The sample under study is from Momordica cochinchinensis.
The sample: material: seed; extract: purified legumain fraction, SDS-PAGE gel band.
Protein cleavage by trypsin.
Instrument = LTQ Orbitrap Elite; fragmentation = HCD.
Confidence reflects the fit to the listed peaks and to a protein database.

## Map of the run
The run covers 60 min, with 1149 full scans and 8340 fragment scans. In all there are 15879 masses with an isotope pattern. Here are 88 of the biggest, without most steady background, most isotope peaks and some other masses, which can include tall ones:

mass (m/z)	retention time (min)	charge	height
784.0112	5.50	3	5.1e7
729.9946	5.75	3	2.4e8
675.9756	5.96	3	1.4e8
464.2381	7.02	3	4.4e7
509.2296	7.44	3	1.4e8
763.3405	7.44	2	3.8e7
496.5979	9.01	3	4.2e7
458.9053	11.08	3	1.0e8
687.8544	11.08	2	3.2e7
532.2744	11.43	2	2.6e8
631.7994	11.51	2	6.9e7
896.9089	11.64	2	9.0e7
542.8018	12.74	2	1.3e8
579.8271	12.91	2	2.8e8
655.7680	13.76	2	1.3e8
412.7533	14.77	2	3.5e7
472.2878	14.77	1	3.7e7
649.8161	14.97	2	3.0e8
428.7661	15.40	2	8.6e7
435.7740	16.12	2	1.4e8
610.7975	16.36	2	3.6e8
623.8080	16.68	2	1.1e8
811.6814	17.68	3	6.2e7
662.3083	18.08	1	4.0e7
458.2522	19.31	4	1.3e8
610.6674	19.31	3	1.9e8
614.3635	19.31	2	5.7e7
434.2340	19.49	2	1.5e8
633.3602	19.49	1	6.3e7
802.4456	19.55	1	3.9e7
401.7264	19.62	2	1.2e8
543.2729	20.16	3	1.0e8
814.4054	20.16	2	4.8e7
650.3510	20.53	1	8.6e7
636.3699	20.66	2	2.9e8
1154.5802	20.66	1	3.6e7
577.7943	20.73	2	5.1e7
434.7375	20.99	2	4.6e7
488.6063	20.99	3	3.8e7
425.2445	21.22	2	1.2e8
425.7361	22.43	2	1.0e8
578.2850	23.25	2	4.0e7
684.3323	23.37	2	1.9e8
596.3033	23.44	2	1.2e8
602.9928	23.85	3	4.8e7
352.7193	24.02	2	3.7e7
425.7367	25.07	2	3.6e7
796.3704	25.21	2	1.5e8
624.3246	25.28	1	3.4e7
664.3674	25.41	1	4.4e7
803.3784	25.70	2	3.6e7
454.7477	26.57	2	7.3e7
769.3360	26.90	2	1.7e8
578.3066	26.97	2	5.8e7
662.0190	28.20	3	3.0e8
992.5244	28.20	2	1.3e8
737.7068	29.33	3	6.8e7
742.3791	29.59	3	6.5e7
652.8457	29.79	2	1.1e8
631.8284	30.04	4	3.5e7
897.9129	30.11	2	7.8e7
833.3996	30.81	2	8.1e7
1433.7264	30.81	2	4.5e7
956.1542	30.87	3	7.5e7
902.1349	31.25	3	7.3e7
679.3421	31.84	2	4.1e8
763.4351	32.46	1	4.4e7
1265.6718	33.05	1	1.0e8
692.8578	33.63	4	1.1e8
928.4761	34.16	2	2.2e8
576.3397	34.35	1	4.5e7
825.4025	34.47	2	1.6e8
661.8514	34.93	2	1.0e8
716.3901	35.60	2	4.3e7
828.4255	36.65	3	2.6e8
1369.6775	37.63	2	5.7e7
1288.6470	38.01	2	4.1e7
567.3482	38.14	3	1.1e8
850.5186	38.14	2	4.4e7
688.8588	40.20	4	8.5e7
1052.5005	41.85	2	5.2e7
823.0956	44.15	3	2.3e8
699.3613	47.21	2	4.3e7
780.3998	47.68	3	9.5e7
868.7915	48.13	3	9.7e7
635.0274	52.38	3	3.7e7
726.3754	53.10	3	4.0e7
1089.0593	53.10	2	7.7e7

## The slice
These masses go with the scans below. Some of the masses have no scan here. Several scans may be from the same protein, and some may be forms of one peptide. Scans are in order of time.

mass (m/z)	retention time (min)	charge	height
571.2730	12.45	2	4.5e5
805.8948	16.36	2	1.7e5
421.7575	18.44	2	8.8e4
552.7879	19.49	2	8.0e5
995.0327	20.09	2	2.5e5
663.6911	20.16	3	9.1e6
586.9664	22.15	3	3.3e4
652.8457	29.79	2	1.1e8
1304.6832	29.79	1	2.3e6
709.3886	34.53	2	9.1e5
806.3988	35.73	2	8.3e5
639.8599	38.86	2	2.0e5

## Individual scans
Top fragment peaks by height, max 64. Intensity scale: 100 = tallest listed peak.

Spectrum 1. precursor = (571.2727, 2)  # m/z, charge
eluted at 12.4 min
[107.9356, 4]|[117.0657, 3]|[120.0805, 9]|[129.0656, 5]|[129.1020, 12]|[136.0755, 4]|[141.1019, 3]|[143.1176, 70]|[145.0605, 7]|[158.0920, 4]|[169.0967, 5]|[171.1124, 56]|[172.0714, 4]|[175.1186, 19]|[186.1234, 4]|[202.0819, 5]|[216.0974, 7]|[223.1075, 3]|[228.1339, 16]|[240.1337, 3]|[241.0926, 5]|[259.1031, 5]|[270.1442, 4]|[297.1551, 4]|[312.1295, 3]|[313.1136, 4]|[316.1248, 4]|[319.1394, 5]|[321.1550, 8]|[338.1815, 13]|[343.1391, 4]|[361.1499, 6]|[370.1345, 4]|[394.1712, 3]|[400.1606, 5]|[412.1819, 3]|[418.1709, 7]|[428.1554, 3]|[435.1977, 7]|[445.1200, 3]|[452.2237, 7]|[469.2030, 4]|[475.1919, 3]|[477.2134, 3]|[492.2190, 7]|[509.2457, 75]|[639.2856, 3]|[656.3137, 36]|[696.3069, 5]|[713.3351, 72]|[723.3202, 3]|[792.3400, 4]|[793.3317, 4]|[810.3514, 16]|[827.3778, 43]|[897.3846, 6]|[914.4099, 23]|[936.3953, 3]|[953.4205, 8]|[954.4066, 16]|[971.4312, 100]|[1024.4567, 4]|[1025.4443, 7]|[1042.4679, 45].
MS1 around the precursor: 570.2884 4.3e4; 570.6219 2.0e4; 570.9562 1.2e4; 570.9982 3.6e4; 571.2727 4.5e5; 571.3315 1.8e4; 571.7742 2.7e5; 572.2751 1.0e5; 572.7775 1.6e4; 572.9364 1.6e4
Call: VAGSNGFGNYR
Chance of being right: 0.99
Protein: Asparaginyl endopeptidase 1 (AEP1, A0A5P8PC24, Momordica cochinchinensis)
Peak annotations:
[107.9356, 4] = unassigned|[117.0657, 3] = internal-GS-CO|[120.0805, 9] = F immonium|[129.0656, 5] = internal-AG|[129.1020, 12] = unassigned|[136.0755, 4] = Y immonium|[141.1019, 3] = unassigned|[143.1176, 70] = a2|[145.0605, 7] = internal-GS|[158.0920, 4] = y1-NH3|[169.0967, 5] = unassigned|[171.1124, 56] = b2|[172.0714, 4] = internal-NG|[175.1186, 19] = y1|[186.1234, 4] = unassigned|[202.0819, 5] = internal-SN|[216.0974, 7] = internal-AGS|[223.1075, 3] = unassigned|[228.1339, 16] = b3|[240.1337, 3] = unassigned|[241.0926, 5] = internal-GSN-H2O|[259.1031, 5] = internal-GSN|[270.1442, 4] = unassigned|[297.1551, 4] = b4-H2O|[312.1295, 3] = unassigned|[313.1136, 4] = unassigned|[316.1248, 4] = internal-GSNG|[319.1394, 5] = internal-NGF|[321.1550, 8] = y2-NH3|[338.1815, 13] = y2|[343.1391, 4] = unassigned|[361.1499, 6] = unassigned|[370.1345, 4] = unassigned|[394.1712, 3] = unassigned|[400.1606, 5] = unassigned|[412.1819, 3] = b5-NH3|[418.1709, 7] = unassigned|[428.1554, 3] = unassigned|[435.1977, 7] = y3-NH3|[445.1200, 3] = unassigned|[452.2237, 7] = y3|[469.2030, 4] = b6-NH3|[475.1919, 3] = unassigned|[477.2134, 3] = y9-H2O(2+)|[492.2190, 7] = y4-NH3|[509.2457, 75] = y4|[639.2856, 3] = y5-NH3|[656.3137, 36] = y5|[696.3069, 5] = y6-NH3|[713.3351, 72] = y6|[723.3202, 3] = unassigned|[792.3400, 4] = unassigned|[793.3317, 4] = unassigned|[810.3514, 16] = y7-NH3|[827.3778, 43] = y7|[897.3846, 6] = y8-NH3|[914.4099, 23] = y8|[936.3953, 3] = unassigned|[953.4205, 8] = y9-H2O|[954.4066, 16] = y9-NH3|[971.4312, 100] = y9|[1024.4567, 4] = y10-H2O|[1025.4443, 7] = y10-NH3|[1042.4679, 45] = y10.

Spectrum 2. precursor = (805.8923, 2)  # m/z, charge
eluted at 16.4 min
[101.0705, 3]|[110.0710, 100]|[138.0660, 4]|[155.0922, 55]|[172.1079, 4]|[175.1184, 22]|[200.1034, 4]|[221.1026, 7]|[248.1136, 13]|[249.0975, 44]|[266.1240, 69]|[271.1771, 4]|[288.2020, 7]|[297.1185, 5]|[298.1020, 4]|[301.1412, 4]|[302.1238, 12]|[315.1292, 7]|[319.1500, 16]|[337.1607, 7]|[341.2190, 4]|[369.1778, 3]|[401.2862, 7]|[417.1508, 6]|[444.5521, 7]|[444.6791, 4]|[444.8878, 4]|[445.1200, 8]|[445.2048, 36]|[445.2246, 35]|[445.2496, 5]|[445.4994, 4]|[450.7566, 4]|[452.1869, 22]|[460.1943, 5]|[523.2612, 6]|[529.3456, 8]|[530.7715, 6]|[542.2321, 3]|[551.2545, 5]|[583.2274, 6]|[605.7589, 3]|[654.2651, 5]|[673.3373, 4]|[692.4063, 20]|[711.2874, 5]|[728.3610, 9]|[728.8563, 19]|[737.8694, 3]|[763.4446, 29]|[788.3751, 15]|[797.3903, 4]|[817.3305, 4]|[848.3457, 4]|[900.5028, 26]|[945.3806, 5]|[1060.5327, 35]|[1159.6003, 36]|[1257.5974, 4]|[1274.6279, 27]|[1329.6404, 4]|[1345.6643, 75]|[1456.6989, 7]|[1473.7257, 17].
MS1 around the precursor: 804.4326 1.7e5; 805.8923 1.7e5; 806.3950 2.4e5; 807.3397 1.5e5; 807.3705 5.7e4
Call: HQADVC[Carbamidomethyl]HAYQILR
Chance of being right: 0.45
Also possible: HQADVC[Carbamidomethyl]HAYQLLR, 0.45
The sequence fits with Ile and with Leu.
Protein: Asparaginyl endopeptidase 1 (AEP1, A0A5P8PC24, Momordica cochinchinensis)
Peak annotations (top candidate):
[101.0705, 3] = Q immonium|[110.0710, 100] = H immonium|[138.0660, 4] = unassigned|[155.0922, 55] = unassigned|[172.1079, 4] = internal-QA-CO|[175.1184, 22] = y1|[200.1034, 4] = internal-QA|[221.1026, 7] = unassigned|[248.1136, 13] = b2-H2O|[249.0975, 44] = b2-NH3|[266.1240, 69] = b2|[271.1771, 4] = y2-NH3|[288.2020, 7] = y2|[297.1185, 5] = unassigned|[298.1020, 4] = unassigned|[301.1412, 4] = unassigned|[302.1238, 12] = unassigned|[315.1292, 7] = internal-QAD|[319.1500, 16] = b3-H2O|[337.1607, 7] = b3|[341.2190, 4] = unassigned|[369.1778, 3] = unassigned|[401.2862, 7] = y3|[417.1508, 6] = unassigned|[444.5521, 7] = unassigned|[444.6791, 4] = unassigned|[444.8878, 4] = unassigned|[445.1200, 8] = unassigned|[445.2048, 36] = unassigned|[445.2246, 35] = unassigned|[445.2496, 5] = unassigned|[445.4994, 4] = unassigned|[450.7566, 4] = y7(2+)|[452.1869, 22] = b4|[460.1943, 5] = b8(2+)|[523.2612, 6] = a5|[529.3456, 8] = y4|[530.7715, 6] = y8(2+)|[542.2321, 3] = unassigned|[551.2545, 5] = b5|[583.2274, 6] = unassigned|[605.7589, 3] = b10(2+)|[654.2651, 5] = unassigned|[673.3373, 4] = y11(2+)|[692.4063, 20] = y5|[711.2874, 5] = b6|[728.3610, 9] = y12-H2O(2+)|[728.8563, 19] = y12-NH3(2+)|[737.8694, 3] = unassigned|[763.4446, 29] = y6|[788.3751, 15] = unassigned|[797.3903, 4] = unassigned|[817.3305, 4] = unassigned|[848.3457, 4] = b7|[900.5028, 26] = y7|[945.3806, 5] = unassigned|[1060.5327, 35] = y8|[1159.6003, 36] = y9|[1257.5974, 4] = y10-NH3|[1274.6279, 27] = y10|[1329.6404, 4] = unassigned|[1345.6643, 75] = y11|[1456.6989, 7] = y12-NH3|[1473.7257, 17] = y12.

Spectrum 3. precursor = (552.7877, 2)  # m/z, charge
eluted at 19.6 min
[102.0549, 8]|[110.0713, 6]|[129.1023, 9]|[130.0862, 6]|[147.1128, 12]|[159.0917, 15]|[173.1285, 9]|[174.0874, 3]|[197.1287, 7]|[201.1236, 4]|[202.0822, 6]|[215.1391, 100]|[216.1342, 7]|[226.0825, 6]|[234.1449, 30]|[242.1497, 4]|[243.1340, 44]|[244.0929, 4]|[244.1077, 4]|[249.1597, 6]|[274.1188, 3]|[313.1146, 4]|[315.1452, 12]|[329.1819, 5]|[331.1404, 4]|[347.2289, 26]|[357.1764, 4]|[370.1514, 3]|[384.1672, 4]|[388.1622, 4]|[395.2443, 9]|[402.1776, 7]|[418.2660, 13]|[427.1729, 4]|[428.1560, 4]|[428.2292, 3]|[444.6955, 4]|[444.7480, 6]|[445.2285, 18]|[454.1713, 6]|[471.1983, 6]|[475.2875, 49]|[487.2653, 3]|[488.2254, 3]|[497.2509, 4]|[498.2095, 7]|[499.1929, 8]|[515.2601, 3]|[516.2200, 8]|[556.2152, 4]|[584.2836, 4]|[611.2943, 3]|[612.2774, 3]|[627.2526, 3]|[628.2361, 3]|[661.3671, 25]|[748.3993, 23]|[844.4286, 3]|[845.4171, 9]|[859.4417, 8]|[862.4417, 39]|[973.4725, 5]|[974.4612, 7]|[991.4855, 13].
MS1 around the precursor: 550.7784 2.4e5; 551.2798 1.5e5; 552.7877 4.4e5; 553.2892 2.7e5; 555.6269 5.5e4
Call: LENSWGALSK
Chance of being right: 0.99
Protein: rRNA N-glycosylase (LOC111023554, A0A6J1DUC7, Momordica charantia)
Peak annotations:
[102.0549, 8] = E immonium|[110.0713, 6] = unassigned|[129.1023, 9] = y1-H2O|[130.0862, 6] = y1-NH3|[147.1128, 12] = y1|[159.0917, 15] = W immonium|[173.1285, 9] = internal-LS-CO|[174.0874, 3] = internal-NS-CO|[197.1287, 7] = unassigned|[201.1236, 4] = internal-LS|[202.0822, 6] = internal-NS|[215.1391, 100] = a2|[216.1342, 7] = y2-H2O|[226.0825, 6] = internal-EN-H2O|[234.1449, 30] = y2|[242.1497, 4] = internal-GAL|[243.1340, 44] = b2|[244.0929, 4] = internal-EN|[244.1077, 4] = internal-WG|[249.1597, 6] = unassigned|[274.1188, 3] = internal-SW|[313.1146, 4] = unassigned|[315.1452, 12] = internal-WGA|[329.1819, 5] = a3|[331.1404, 4] = internal-SWG|[347.2289, 26] = y3|[357.1764, 4] = b3|[370.1514, 3] = internal-NSW-H2O|[384.1672, 4] = unassigned|[388.1622, 4] = internal-NSW|[395.2443, 9] = unassigned|[402.1776, 7] = internal-SWGA|[418.2660, 13] = y4|[427.1729, 4] = unassigned|[428.1560, 4] = unassigned|[428.2292, 3] = internal-WGAL|[444.6955, 4] = unassigned|[444.7480, 6] = unassigned|[445.2285, 18] = unassigned|[454.1713, 6] = unassigned|[471.1983, 6] = unassigned|[475.2875, 49] = y5|[487.2653, 3] = unassigned|[488.2254, 3] = unassigned|[497.2509, 4] = unassigned|[498.2095, 7] = unassigned|[499.1929, 8] = unassigned|[515.2601, 3] = unassigned|[516.2200, 8] = unassigned|[556.2152, 4] = unassigned|[584.2836, 4] = unassigned|[611.2943, 3] = unassigned|[612.2774, 3] = b5-H2O|[627.2526, 3] = unassigned|[628.2361, 3] = unassigned|[661.3671, 25] = y6|[748.3993, 23] = y7|[844.4286, 3] = y8-H2O|[845.4171, 9] = y8-NH3|[859.4417, 8] = unassigned|[862.4417, 39] = y8|[973.4725, 5] = y9-H2O|[974.4612, 7] = y9-NH3|[991.4855, 13] = y9.

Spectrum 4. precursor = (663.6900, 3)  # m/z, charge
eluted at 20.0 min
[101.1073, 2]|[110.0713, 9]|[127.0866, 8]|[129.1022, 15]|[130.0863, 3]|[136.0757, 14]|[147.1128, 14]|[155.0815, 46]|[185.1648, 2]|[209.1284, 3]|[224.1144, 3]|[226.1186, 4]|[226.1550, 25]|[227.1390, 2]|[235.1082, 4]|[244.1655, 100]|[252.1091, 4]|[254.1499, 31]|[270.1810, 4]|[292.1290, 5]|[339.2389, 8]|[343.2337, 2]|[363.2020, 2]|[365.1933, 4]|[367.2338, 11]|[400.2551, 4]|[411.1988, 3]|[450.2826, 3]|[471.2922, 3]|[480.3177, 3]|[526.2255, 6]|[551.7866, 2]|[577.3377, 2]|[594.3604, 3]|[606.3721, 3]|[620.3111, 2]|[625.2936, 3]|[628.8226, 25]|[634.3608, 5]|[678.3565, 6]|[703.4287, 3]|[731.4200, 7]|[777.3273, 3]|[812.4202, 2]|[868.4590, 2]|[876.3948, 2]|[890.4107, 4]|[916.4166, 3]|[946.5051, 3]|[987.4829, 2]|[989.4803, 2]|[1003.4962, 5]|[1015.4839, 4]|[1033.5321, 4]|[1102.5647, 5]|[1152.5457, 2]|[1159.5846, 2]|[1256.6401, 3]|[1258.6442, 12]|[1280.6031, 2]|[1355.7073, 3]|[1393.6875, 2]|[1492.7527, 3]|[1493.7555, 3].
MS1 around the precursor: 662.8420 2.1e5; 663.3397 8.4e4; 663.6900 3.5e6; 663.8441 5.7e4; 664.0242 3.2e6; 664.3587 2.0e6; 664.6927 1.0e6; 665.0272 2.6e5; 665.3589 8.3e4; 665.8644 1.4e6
Call: PGVLINHPQGQDVYAGVPK
Chance of being right: 0.50
Also possible: PGVIINHPQGQDVYAGVPK, 0.50
The sequence fits with Ile and with Leu.
Protein: Asparaginyl endopeptidase 1 (AEP1, A0A5P8PC24, Momordica cochinchinensis)
Peak annotations (top candidate):
[101.1073, 2] = K immonium|[110.0713, 9] = H immonium|[127.0866, 8] = a2|[129.1022, 15] = y1-H2O|[130.0863, 3] = y1-NH3|[136.0757, 14] = Y immonium|[147.1128, 14] = y1|[155.0815, 46] = b2|[185.1648, 2] = unassigned|[209.1284, 3] = unassigned|[224.1144, 3] = internal-NH-CO|[226.1186, 4] = internal-PQ|[226.1550, 25] = a3|[227.1390, 2] = y2-NH3|[235.1082, 4] = internal-YA|[244.1655, 100] = y2|[252.1091, 4] = internal-NH|[254.1499, 31] = b3|[270.1810, 4] = internal-GVL|[292.1290, 5] = internal-YAG|[339.2389, 8] = a4|[343.2337, 2] = y3|[363.2020, 2] = unassigned|[365.1933, 4] = internal-INH|[367.2338, 11] = b4|[400.2551, 4] = y4|[411.1988, 3] = internal-PQGQ|[450.2826, 3] = unassigned|[471.2922, 3] = y5|[480.3177, 3] = b5|[526.2255, 6] = internal-PQGQD|[551.7866, 2] = unassigned|[577.3377, 2] = b6-NH3|[594.3604, 3] = b6|[606.3721, 3] = unassigned|[620.3111, 2] = b12-NH3(2+)|[625.2936, 3] = internal-PQGQDV|[628.8226, 25] = b12(2+)|[634.3608, 5] = y6|[678.3565, 6] = b13(2+)|[703.4287, 3] = a7|[731.4200, 7] = b7|[777.3273, 3] = unassigned|[812.4202, 2] = unassigned|[868.4590, 2] = y16(2+)|[876.3948, 2] = unassigned|[890.4107, 4] = unassigned|[916.4166, 3] = unassigned|[946.5051, 3] = y18(2+)|[987.4829, 2] = unassigned|[989.4803, 2] = unassigned|[1003.4962, 5] = unassigned|[1015.4839, 4] = unassigned|[1033.5321, 4] = y10|[1102.5647, 5] = unassigned|[1152.5457, 2] = unassigned|[1159.5846, 2] = unassigned|[1256.6401, 3] = b12|[1258.6442, 12] = y12|[1280.6031, 2] = unassigned|[1355.7073, 3] = b13|[1393.6875, 2] = unassigned|[1492.7527, 3] = unassigned|[1493.7555, 3] = unassigned.

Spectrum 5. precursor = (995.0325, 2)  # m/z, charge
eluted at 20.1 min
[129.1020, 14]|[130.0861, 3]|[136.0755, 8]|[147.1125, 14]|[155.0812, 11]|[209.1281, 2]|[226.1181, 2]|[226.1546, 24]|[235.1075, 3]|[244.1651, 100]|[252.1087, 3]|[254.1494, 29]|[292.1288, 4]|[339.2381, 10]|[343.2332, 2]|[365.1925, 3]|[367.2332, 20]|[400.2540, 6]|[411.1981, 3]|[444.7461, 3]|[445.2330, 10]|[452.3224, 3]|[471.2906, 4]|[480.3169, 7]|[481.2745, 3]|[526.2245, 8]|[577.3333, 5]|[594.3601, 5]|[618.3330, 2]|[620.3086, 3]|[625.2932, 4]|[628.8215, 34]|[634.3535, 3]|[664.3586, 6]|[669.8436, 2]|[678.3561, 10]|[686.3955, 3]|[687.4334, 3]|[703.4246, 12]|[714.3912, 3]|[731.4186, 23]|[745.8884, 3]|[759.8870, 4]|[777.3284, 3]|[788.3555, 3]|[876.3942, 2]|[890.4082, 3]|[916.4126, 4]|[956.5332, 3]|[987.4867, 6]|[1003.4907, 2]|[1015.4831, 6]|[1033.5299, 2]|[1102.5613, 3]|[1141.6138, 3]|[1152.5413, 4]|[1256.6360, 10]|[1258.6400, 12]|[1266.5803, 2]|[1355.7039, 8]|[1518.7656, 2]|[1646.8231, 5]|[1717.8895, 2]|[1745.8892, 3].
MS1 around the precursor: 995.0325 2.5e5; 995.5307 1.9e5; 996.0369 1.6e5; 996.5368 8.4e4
Call: PGVLINHPQGQDVYAGVPK
Chance of being right: 0.50
Also possible: PGVIINHPQGQDVYAGVPK, 0.50
The sequence fits with Ile and with Leu.
Protein: Asparaginyl endopeptidase 1 (AEP1, A0A5P8PC24, Momordica cochinchinensis)
Peak annotations (top candidate):
[129.1020, 14] = y1-H2O|[130.0861, 3] = y1-NH3|[136.0755, 8] = Y immonium|[147.1125, 14] = y1|[155.0812, 11] = b2|[209.1281, 2] = unassigned|[226.1181, 2] = internal-PQ|[226.1546, 24] = a3|[235.1075, 3] = internal-YA|[244.1651, 100] = y2|[252.1087, 3] = internal-NH|[254.1494, 29] = b3|[292.1288, 4] = internal-YAG|[339.2381, 10] = a4|[343.2332, 2] = y3|[365.1925, 3] = internal-INH|[367.2332, 20] = b4|[400.2540, 6] = y4|[411.1981, 3] = internal-PQGQ|[444.7461, 3] = unassigned|[445.2330, 10] = unassigned|[452.3224, 3] = a5|[471.2906, 4] = y5|[480.3169, 7] = b5|[481.2745, 3] = unassigned|[526.2245, 8] = internal-PQGQD|[577.3333, 5] = b6-NH3|[594.3601, 5] = b6|[618.3330, 2] = unassigned|[620.3086, 3] = b12-NH3(2+)|[625.2932, 4] = internal-PQGQDV|[628.8215, 34] = b12(2+)|[634.3535, 3] = y6|[664.3586, 6] = unassigned|[669.8436, 2] = b13-NH3(2+)|[678.3561, 10] = b13(2+)|[686.3955, 3] = unassigned|[687.4334, 3] = unassigned|[703.4246, 12] = a7|[714.3912, 3] = b7-NH3|[731.4186, 23] = b7|[745.8884, 3] = unassigned|[759.8870, 4] = b14(2+)|[777.3284, 3] = unassigned|[788.3555, 3] = unassigned|[876.3942, 2] = unassigned|[890.4082, 3] = unassigned|[916.4126, 4] = unassigned|[956.5332, 3] = b9|[987.4867, 6] = unassigned|[1003.4907, 2] = unassigned|[1015.4831, 6] = unassigned|[1033.5299, 2] = y10|[1102.5613, 3] = unassigned|[1141.6138, 3] = b11|[1152.5413, 4] = unassigned|[1256.6360, 10] = b12|[1258.6400, 12] = y12|[1266.5803, 2] = unassigned|[1355.7039, 8] = b13|[1518.7656, 2] = b14|[1646.8231, 5] = b16|[1717.8895, 2] = y16-H2O|[1745.8892, 3] = b17.

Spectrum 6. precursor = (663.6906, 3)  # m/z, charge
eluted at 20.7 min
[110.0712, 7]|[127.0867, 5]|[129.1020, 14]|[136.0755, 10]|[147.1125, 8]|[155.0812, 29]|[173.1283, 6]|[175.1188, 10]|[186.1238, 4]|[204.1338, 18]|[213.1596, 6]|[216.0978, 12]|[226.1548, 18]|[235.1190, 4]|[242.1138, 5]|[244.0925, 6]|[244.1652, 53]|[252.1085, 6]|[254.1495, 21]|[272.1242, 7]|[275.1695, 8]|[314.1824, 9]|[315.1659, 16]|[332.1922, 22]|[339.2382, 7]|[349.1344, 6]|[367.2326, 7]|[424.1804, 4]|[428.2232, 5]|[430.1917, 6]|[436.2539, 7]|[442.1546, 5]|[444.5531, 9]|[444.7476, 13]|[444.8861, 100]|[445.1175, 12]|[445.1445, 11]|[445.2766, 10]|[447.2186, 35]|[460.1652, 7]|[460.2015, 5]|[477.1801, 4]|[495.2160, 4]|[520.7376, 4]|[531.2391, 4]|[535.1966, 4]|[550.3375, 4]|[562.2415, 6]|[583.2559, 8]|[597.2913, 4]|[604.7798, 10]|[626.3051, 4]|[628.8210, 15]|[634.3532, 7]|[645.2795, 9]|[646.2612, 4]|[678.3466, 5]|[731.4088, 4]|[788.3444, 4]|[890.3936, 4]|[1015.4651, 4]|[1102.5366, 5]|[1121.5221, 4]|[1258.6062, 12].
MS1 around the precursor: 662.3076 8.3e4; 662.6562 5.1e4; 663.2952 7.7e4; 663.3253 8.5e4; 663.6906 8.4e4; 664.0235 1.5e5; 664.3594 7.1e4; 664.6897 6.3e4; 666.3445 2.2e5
Call: PGVLINHPQGQDVYAGVPK
Chance of being right: 0.45
Also possible: PGVIINHPQGQDVYAGVPK, 0.45
The sequence fits with Ile and with Leu.
Protein: Asparaginyl endopeptidase 1 (AEP1, A0A5P8PC24, Momordica cochinchinensis)
Peak annotations (top candidate):
[110.0712, 7] = H immonium|[127.0867, 5] = a2|[129.1020, 14] = y1-H2O|[136.0755, 10] = Y immonium|[147.1125, 8] = y1|[155.0812, 29] = b2|[173.1283, 6] = unassigned|[175.1188, 10] = unassigned|[186.1238, 4] = unassigned|[204.1338, 18] = unassigned|[213.1596, 6] = unassigned|[216.0978, 12] = unassigned|[226.1548, 18] = a3|[235.1190, 4] = unassigned|[242.1138, 5] = unassigned|[244.0925, 6] = unassigned|[244.1652, 53] = y2|[252.1085, 6] = unassigned|[254.1495, 21] = b3|[272.1242, 7] = unassigned|[275.1695, 8] = unassigned|[314.1824, 9] = unassigned|[315.1659, 16] = unassigned|[332.1922, 22] = unassigned|[339.2382, 7] = a4|[349.1344, 6] = unassigned|[367.2326, 7] = b4|[424.1804, 4] = unassigned|[428.2232, 5] = unassigned|[430.1917, 6] = unassigned|[436.2539, 7] = unassigned|[442.1546, 5] = unassigned|[444.5531, 9] = unassigned|[444.7476, 13] = unassigned|[444.8861, 100] = unassigned|[445.1175, 12] = unassigned|[445.1445, 11] = unassigned|[445.2766, 10] = unassigned|[447.2186, 35] = unassigned|[460.1652, 7] = unassigned|[460.2015, 5] = unassigned|[477.1801, 4] = unassigned|[495.2160, 4] = unassigned|[520.7376, 4] = unassigned|[531.2391, 4] = unassigned|[535.1966, 4] = unassigned|[550.3375, 4] = unassigned|[562.2415, 6] = unassigned|[583.2559, 8] = unassigned|[597.2913, 4] = unassigned|[604.7798, 10] = unassigned|[626.3051, 4] = unassigned|[628.8210, 15] = b12(2+)|[634.3532, 7] = y6|[645.2795, 9] = unassigned|[646.2612, 4] = unassigned|[678.3466, 5] = unassigned|[731.4088, 4] = unassigned|[788.3444, 4] = unassigned|[890.3936, 4] = unassigned|[1015.4651, 4] = unassigned|[1102.5366, 5] = unassigned|[1121.5221, 4] = unassigned|[1258.6062, 12] = unassigned.

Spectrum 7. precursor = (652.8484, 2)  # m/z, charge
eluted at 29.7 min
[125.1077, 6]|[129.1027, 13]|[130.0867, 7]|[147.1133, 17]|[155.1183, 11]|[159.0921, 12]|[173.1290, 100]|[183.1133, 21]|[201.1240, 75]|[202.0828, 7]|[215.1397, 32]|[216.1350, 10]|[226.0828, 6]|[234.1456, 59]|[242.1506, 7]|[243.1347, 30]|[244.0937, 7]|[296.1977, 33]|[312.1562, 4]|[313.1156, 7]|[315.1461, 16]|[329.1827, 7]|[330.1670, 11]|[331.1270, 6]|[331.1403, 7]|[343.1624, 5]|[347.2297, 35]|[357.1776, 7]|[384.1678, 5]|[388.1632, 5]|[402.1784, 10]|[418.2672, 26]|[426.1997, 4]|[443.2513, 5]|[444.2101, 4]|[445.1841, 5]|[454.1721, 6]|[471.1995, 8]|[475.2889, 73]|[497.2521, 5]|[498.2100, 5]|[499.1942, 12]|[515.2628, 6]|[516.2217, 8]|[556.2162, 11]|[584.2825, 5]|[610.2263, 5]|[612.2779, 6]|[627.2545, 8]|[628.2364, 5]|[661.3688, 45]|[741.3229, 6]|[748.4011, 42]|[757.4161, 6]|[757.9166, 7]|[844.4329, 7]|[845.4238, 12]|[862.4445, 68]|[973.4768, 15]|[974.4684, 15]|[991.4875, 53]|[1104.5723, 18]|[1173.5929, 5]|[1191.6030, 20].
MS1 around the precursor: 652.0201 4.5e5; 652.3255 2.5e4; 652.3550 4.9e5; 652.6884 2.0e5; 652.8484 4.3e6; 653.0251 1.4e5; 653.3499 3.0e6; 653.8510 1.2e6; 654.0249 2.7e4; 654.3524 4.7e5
Relative to scan 3, this peptide measures about 200.12 Da heavier. The peaks in common include that scan's y2, y3, y4, y5, y6, y7, y8 and y9. Moved by the same mass: scan 3's b2 to 443.2513 (b4 here).
Call: ISLENSWGALSK
Chance of being right: 0.99
Protein: rRNA N-glycosylase (LOC111023554, A0A6J1DUC7, Momordica charantia)
Peak annotations:
[125.1077, 6] = unassigned|[129.1027, 13] = y1-H2O|[130.0867, 7] = y1-NH3|[147.1133, 17] = y1|[155.1183, 11] = unassigned|[159.0921, 12] = W immonium|[173.1290, 100] = a2|[183.1133, 21] = b2-H2O|[201.1240, 75] = b2|[202.0828, 7] = internal-NS|[215.1397, 32] = internal-LE-CO|[216.1350, 10] = y2-H2O|[226.0828, 6] = internal-EN-H2O|[234.1456, 59] = y2|[242.1506, 7] = internal-GAL|[243.1347, 30] = internal-LE|[244.0937, 7] = internal-EN|[296.1977, 33] = b3-H2O|[312.1562, 4] = internal-SLE-H2O|[313.1156, 7] = internal-ENS-H2O|[315.1461, 16] = internal-WGA|[329.1827, 7] = internal-GALS|[330.1670, 11] = internal-SLE|[331.1270, 6] = internal-ENS|[331.1403, 7] = internal-SWG|[343.1624, 5] = unassigned|[347.2297, 35] = y3|[357.1776, 7] = internal-LEN|[384.1678, 5] = unassigned|[388.1632, 5] = internal-NSW|[402.1784, 10] = internal-SWGA|[418.2672, 26] = y4|[426.1997, 4] = unassigned|[443.2513, 5] = b4|[444.2101, 4] = internal-SLEN|[445.1841, 5] = internal-NSWG|[454.1721, 6] = unassigned|[471.1995, 8] = unassigned|[475.2889, 73] = y5|[497.2521, 5] = unassigned|[498.2100, 5] = unassigned|[499.1942, 12] = unassigned|[515.2628, 6] = unassigned|[516.2217, 8] = unassigned|[556.2162, 11] = unassigned|[584.2825, 5] = unassigned|[610.2263, 5] = unassigned|[612.2779, 6] = unassigned|[627.2545, 8] = unassigned|[628.2364, 5] = unassigned|[661.3688, 45] = y6|[741.3229, 6] = unassigned|[748.4011, 42] = y7|[757.4161, 6] = unassigned|[757.9166, 7] = unassigned|[844.4329, 7] = y8-H2O|[845.4238, 12] = y8-NH3|[862.4445, 68] = y8|[973.4768, 15] = y9-H2O|[974.4684, 15] = y9-NH3|[991.4875, 53] = y9|[1104.5723, 18] = y10|[1173.5929, 5] = y11-H2O|[1191.6030, 20] = y11.

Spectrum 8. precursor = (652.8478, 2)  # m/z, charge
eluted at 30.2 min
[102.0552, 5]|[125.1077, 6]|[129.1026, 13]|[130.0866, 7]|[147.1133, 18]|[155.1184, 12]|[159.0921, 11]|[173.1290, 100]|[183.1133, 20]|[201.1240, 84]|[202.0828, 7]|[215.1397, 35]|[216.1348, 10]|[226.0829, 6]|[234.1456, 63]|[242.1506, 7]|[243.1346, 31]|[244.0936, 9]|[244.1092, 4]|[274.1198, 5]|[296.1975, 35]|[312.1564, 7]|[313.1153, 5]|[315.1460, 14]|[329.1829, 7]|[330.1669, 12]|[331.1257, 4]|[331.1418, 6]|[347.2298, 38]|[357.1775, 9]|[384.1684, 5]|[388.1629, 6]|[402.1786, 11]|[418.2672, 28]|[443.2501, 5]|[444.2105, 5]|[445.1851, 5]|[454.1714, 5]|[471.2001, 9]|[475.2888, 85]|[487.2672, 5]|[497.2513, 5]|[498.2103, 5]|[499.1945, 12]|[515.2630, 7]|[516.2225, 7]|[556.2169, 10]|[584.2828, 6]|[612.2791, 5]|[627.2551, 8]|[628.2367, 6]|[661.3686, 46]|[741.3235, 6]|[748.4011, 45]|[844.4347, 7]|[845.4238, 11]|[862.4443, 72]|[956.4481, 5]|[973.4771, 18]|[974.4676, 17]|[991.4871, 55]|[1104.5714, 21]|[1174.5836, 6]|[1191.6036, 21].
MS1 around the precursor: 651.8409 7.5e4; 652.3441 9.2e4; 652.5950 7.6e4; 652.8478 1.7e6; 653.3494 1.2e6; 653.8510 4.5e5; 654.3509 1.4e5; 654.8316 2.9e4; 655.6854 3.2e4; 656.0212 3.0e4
Same precursor as scan 7. Recurring here: scan 7's y4, y5, y6, y7, y8, y9, y10 and y11.
Call: ISLENSWGALSK
Chance of being right: 0.99
Protein: rRNA N-glycosylase (LOC111023554, A0A6J1DUC7, Momordica charantia)
Peak annotations:
[102.0552, 5] = E immonium|[125.1077, 6] = unassigned|[129.1026, 13] = y1-H2O|[130.0866, 7] = y1-NH3|[147.1133, 18] = y1|[155.1184, 12] = unassigned|[159.0921, 11] = W immonium|[173.1290, 100] = a2|[183.1133, 20] = b2-H2O|[201.1240, 84] = b2|[202.0828, 7] = internal-NS|[215.1397, 35] = internal-LE-CO|[216.1348, 10] = y2-H2O|[226.0829, 6] = internal-EN-H2O|[234.1456, 63] = y2|[242.1506, 7] = internal-GAL|[243.1346, 31] = internal-LE|[244.0936, 9] = internal-EN|[244.1092, 4] = internal-WG|[274.1198, 5] = internal-SW|[296.1975, 35] = b3-H2O|[312.1564, 7] = internal-SLE-H2O|[313.1153, 5] = internal-ENS-H2O|[315.1460, 14] = internal-WGA|[329.1829, 7] = internal-GALS|[330.1669, 12] = internal-SLE|[331.1257, 4] = internal-ENS|[331.1418, 6] = internal-SWG|[347.2298, 38] = y3|[357.1775, 9] = internal-LEN|[384.1684, 5] = unassigned|[388.1629, 6] = internal-NSW|[402.1786, 11] = internal-SWGA|[418.2672, 28] = y4|[443.2501, 5] = b4|[444.2105, 5] = internal-SLEN|[445.1851, 5] = internal-NSWG|[454.1714, 5] = unassigned|[471.2001, 9] = unassigned|[475.2888, 85] = y5|[487.2672, 5] = unassigned|[497.2513, 5] = unassigned|[498.2103, 5] = unassigned|[499.1945, 12] = unassigned|[515.2630, 7] = unassigned|[516.2225, 7] = unassigned|[556.2169, 10] = unassigned|[584.2828, 6] = unassigned|[612.2791, 5] = unassigned|[627.2551, 8] = unassigned|[628.2367, 6] = unassigned|[661.3686, 46] = y6|[741.3235, 6] = unassigned|[748.4011, 45] = y7|[844.4347, 7] = y8-H2O|[845.4238, 11] = y8-NH3|[862.4443, 72] = y8|[956.4481, 5] = unassigned|[973.4771, 18] = y9-H2O|[974.4676, 17] = y9-NH3|[991.4871, 55] = y9|[1104.5714, 21] = y10|[1174.5836, 6] = y11-NH3|[1191.6036, 21] = y11.

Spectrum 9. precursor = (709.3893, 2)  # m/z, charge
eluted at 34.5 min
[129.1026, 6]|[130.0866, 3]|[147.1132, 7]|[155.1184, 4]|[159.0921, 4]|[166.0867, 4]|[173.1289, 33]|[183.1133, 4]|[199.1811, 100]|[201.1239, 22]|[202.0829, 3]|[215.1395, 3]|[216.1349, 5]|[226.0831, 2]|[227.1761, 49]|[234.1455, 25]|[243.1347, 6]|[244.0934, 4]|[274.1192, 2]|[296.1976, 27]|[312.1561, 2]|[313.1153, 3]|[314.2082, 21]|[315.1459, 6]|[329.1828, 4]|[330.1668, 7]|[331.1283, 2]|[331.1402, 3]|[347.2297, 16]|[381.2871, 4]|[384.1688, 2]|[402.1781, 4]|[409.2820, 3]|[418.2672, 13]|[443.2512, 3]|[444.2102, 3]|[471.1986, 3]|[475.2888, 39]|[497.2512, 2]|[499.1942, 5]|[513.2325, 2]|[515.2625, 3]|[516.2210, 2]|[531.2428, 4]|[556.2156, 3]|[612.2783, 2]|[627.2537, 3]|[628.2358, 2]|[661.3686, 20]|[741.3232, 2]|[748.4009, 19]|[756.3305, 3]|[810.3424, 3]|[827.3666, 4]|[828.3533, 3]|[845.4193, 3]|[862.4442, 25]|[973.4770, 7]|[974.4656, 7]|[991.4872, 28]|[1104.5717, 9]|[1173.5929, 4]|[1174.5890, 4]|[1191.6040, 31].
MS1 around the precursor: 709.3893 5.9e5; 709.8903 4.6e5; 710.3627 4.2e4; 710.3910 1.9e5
Compared with scan 7, this peptide measures about 113.08 Da heavier. The peaks in common include scan 7's y4, y5, y6, y7, y8, y9, y10 and y11. Moved by the same mass: scan 7's b2 to 314.2082 (b3 here).
Call: IISLENSWGALSK
Chance of being right: 0.99
Protein: rRNA N-glycosylase (LOC111023554, A0A6J1DUC7, Momordica charantia)
Peak annotations:
[129.1026, 6] = y1-H2O|[130.0866, 3] = y1-NH3|[147.1132, 7] = y1|[155.1184, 4] = unassigned|[159.0921, 4] = W immonium|[166.0867, 4] = unassigned|[173.1289, 33] = internal-IS-CO|[183.1133, 4] = internal-IS-H2O|[199.1811, 100] = a2|[201.1239, 22] = internal-IS|[202.0829, 3] = internal-NS|[215.1395, 3] = internal-LE-CO|[216.1349, 5] = y2-H2O|[226.0831, 2] = internal-EN-H2O|[227.1761, 49] = b2|[234.1455, 25] = y2|[243.1347, 6] = internal-LE|[244.0934, 4] = internal-EN|[274.1192, 2] = internal-SW|[296.1976, 27] = b3-H2O|[312.1561, 2] = internal-SLE-H2O|[313.1153, 3] = internal-ENS-H2O|[314.2082, 21] = b3|[315.1459, 6] = internal-WGA|[329.1828, 4] = internal-GALS|[330.1668, 7] = internal-SLE|[331.1283, 2] = internal-ENS|[331.1402, 3] = internal-SWG|[347.2297, 16] = y3|[381.2871, 4] = unassigned|[384.1688, 2] = unassigned|[402.1781, 4] = internal-SWGA|[409.2820, 3] = b4-H2O|[418.2672, 13] = y4|[443.2512, 3] = internal-ISLE|[444.2102, 3] = internal-SLEN|[471.1986, 3] = unassigned|[475.2888, 39] = y5|[497.2512, 2] = unassigned|[499.1942, 5] = unassigned|[513.2325, 2] = unassigned|[515.2625, 3] = unassigned|[516.2210, 2] = unassigned|[531.2428, 4] = unassigned|[556.2156, 3] = unassigned|[612.2783, 2] = unassigned|[627.2537, 3] = unassigned|[628.2358, 2] = unassigned|[661.3686, 20] = y6|[741.3232, 2] = unassigned|[748.4009, 19] = y7|[756.3305, 3] = unassigned|[810.3424, 3] = unassigned|[827.3666, 4] = unassigned|[828.3533, 3] = unassigned|[845.4193, 3] = y8-NH3|[862.4442, 25] = y8|[973.4770, 7] = y9-H2O|[974.4656, 7] = y9-NH3|[991.4872, 28] = y9|[1104.5717, 9] = y10|[1173.5929, 4] = y11-H2O|[1174.5890, 4] = y11-H2O M+1|[1191.6040, 31] = y11.

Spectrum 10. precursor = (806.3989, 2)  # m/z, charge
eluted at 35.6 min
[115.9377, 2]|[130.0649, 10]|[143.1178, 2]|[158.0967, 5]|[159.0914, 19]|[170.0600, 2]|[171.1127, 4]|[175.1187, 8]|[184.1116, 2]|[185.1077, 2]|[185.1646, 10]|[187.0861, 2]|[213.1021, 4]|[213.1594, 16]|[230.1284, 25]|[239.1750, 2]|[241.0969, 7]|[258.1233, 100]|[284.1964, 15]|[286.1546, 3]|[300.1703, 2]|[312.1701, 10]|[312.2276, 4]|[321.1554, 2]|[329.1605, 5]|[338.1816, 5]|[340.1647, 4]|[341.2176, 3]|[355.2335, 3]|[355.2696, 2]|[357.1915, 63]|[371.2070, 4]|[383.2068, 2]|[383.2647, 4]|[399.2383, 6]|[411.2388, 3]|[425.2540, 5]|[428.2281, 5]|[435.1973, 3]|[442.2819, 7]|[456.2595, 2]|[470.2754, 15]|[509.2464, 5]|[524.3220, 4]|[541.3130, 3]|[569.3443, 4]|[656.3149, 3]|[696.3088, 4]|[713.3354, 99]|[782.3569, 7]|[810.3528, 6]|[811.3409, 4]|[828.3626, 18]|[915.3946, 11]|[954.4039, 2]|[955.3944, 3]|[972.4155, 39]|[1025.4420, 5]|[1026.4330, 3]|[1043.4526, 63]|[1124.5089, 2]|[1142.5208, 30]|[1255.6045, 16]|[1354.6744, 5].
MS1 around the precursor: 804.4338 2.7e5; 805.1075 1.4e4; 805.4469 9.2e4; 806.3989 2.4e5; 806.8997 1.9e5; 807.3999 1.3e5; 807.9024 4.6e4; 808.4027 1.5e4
Compared with scan 1, this peptide measures about 470.25 Da heavier. Shared peaks include that scan's y1, y2, y4, y5 and y6.
Call: WAVLVAGSN[Deamidated]GFGNYR
Chance of being right: 0.99
Protein: Asparaginyl endopeptidase 1 (AEP1, A0A5P8PC24, Momordica cochinchinensis)
Peak annotations:
[115.9377, 2] = unassigned|[130.0649, 10] = unassigned|[143.1178, 2] = internal-AV-CO|[158.0967, 5] = unassigned|[159.0914, 19] = W immonium|[170.0600, 2] = unassigned|[171.1127, 4] = internal-AV|[175.1187, 8] = y1|[184.1116, 2] = unassigned|[185.1077, 2] = unassigned|[185.1646, 10] = internal-VL-CO|[187.0861, 2] = unassigned|[213.1021, 4] = unassigned|[213.1594, 16] = internal-VL|[230.1284, 25] = a2|[239.1750, 2] = unassigned|[241.0969, 7] = unassigned|[258.1233, 100] = b2|[284.1964, 15] = internal-AVL|[286.1546, 3] = unassigned|[300.1703, 2] = unassigned|[312.1701, 10] = unassigned|[312.2276, 4] = internal-VLV|[321.1554, 2] = y2-NH3|[329.1605, 5] = unassigned|[338.1816, 5] = y2|[340.1647, 4] = unassigned|[341.2176, 3] = internal-LVAG|[355.2335, 3] = unassigned|[355.2696, 2] = unassigned|[357.1915, 63] = b3|[371.2070, 4] = unassigned|[383.2068, 2] = unassigned|[383.2647, 4] = internal-AVLV|[399.2383, 6] = unassigned|[411.2388, 3] = unassigned|[425.2540, 5] = unassigned|[428.2281, 5] = unassigned|[435.1973, 3] = y3-NH3|[442.2819, 7] = a4|[456.2595, 2] = unassigned|[470.2754, 15] = b4|[509.2464, 5] = y4|[524.3220, 4] = unassigned|[541.3130, 3] = unassigned|[569.3443, 4] = b5|[656.3149, 3] = y5|[696.3088, 4] = y6-NH3|[713.3354, 99] = y6|[782.3569, 7] = unassigned|[810.3528, 6] = unassigned|[811.3409, 4] = y7-NH3|[828.3626, 18] = y7|[915.3946, 11] = y8|[954.4039, 2] = y9-H2O|[955.3944, 3] = y9-NH3|[972.4155, 39] = y9|[1025.4420, 5] = y10-H2O|[1026.4330, 3] = y10-NH3|[1043.4526, 63] = y10|[1124.5089, 2] = y11-H2O|[1142.5208, 30] = y11|[1255.6045, 16] = y12|[1354.6744, 5] = y13.

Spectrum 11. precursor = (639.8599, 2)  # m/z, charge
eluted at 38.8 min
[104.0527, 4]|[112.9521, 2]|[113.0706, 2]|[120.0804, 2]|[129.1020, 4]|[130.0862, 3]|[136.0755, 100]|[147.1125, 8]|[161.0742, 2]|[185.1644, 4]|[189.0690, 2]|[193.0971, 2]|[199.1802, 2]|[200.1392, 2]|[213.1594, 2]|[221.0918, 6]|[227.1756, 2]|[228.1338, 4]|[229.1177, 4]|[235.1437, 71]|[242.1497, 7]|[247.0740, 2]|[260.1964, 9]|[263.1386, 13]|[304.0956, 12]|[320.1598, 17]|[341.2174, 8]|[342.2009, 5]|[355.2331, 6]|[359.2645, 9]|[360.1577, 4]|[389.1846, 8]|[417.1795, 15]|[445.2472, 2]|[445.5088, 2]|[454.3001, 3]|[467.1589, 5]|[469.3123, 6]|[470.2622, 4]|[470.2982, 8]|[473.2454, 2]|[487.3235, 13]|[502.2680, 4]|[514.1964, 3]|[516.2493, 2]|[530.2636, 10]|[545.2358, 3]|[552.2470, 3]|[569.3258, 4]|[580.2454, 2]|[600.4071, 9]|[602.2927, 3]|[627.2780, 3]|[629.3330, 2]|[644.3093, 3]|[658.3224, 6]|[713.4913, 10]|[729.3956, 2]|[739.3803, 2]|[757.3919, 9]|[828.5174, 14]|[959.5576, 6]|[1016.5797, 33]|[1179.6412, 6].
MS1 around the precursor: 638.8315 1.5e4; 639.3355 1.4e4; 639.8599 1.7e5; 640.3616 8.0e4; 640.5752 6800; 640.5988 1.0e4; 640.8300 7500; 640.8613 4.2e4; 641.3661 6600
Call: VYGMDLIQVLK
Chance of being right: 0.99
Protein: Asparaginyl endopeptidase 1 (AEP1, A0A5P8PC24, Momordica cochinchinensis)
Peak annotations:
[104.0527, 4] = M immonium|[112.9521, 2] = unassigned|[113.0706, 2] = unassigned|[120.0804, 2] = unassigned|[129.1020, 4] = y1-H2O|[130.0862, 3] = y1-NH3|[136.0755, 100] = Y immonium|[147.1125, 8] = y1|[161.0742, 2] = internal-GM-CO|[185.1644, 4] = internal-VL-CO|[189.0690, 2] = internal-GM|[193.0971, 2] = internal-YG-CO|[199.1802, 2] = internal-LI-CO|[200.1392, 2] = internal-QV-CO|[213.1594, 2] = internal-VL|[221.0918, 6] = internal-YG|[227.1756, 2] = internal-LI|[228.1338, 4] = internal-QV|[229.1177, 4] = internal-DL|[235.1437, 71] = a2|[242.1497, 7] = internal-IQ|[247.0740, 2] = internal-MD|[260.1964, 9] = y2|[263.1386, 13] = b2|[304.0956, 12] = internal-GMD|[320.1598, 17] = b3|[341.2174, 8] = internal-IQV|[342.2009, 5] = internal-DLI|[355.2331, 6] = internal-LIQ|[359.2645, 9] = y3|[360.1577, 4] = internal-MDL|[389.1846, 8] = unassigned|[417.1795, 15] = internal-GMDL|[445.2472, 2] = unassigned|[445.5088, 2] = unassigned|[454.3001, 3] = internal-LIQV|[467.1589, 5] = internal-YGMD|[469.3123, 6] = y4-H2O|[470.2622, 4] = internal-DLIQ|[470.2982, 8] = y4-NH3|[473.2454, 2] = internal-MDLI|[487.3235, 13] = y4|[502.2680, 4] = unassigned|[514.1964, 3] = unassigned|[516.2493, 2] = unassigned|[530.2636, 10] = unassigned|[545.2358, 3] = unassigned|[552.2470, 3] = unassigned|[569.3258, 4] = unassigned|[580.2454, 2] = unassigned|[600.4071, 9] = y5|[602.2927, 3] = unassigned|[627.2780, 3] = unassigned|[629.3330, 2] = unassigned|[644.3093, 3] = unassigned|[658.3224, 6] = unassigned|[713.4913, 10] = y6|[729.3956, 2] = unassigned|[739.3803, 2] = unassigned|[757.3919, 9] = unassigned|[828.5174, 14] = y7|[959.5576, 6] = y8|[1016.5797, 33] = y9|[1179.6412, 6] = y10.

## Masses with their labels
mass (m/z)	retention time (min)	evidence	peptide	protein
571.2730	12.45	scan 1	VAGSNGFGNYR	AEP1
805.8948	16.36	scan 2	HQADVC[Carbamidomethyl]HAYQILR (I or L uncertain)	AEP1
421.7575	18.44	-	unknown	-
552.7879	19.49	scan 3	LENSWGALSK	rRNA N-glycosylase (A0A6J1DUC7)
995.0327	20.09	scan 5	PGVLINHPQGQDVYAGVPK (I or L uncertain)	AEP1
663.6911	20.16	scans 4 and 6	PGVLINHPQGQDVYAGVPK (I or L uncertain)	AEP1
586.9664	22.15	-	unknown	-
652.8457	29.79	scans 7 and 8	ISLENSWGALSK	rRNA N-glycosylase (A0A6J1DUC7)
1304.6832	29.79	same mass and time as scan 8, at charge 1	ISLENSWGALSK	rRNA N-glycosylase (A0A6J1DUC7)
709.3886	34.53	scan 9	IISLENSWGALSK	rRNA N-glycosylase (A0A6J1DUC7)
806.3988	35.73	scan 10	WAVLVAGSN[Deamidated]GFGNYR	AEP1
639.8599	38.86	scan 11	VYGMDLIQVLK	AEP1

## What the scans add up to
- Scans 1, 2, 4, 5, 6, 10 and 11: 5 peptides of Asparaginyl endopeptidase 1 (AEP1, A0A5P8PC24, Momordica cochinchinensis). These scans cover residues 58-85, 111-129 and 189-199 of its 490 residues.
- Scans 3, 7, 8 and 9: 3 peptides of rRNA N-glycosylase (LOC111023554, A0A6J1DUC7, Momordica charantia). These scans cover residues 207-219 of its 285 residues.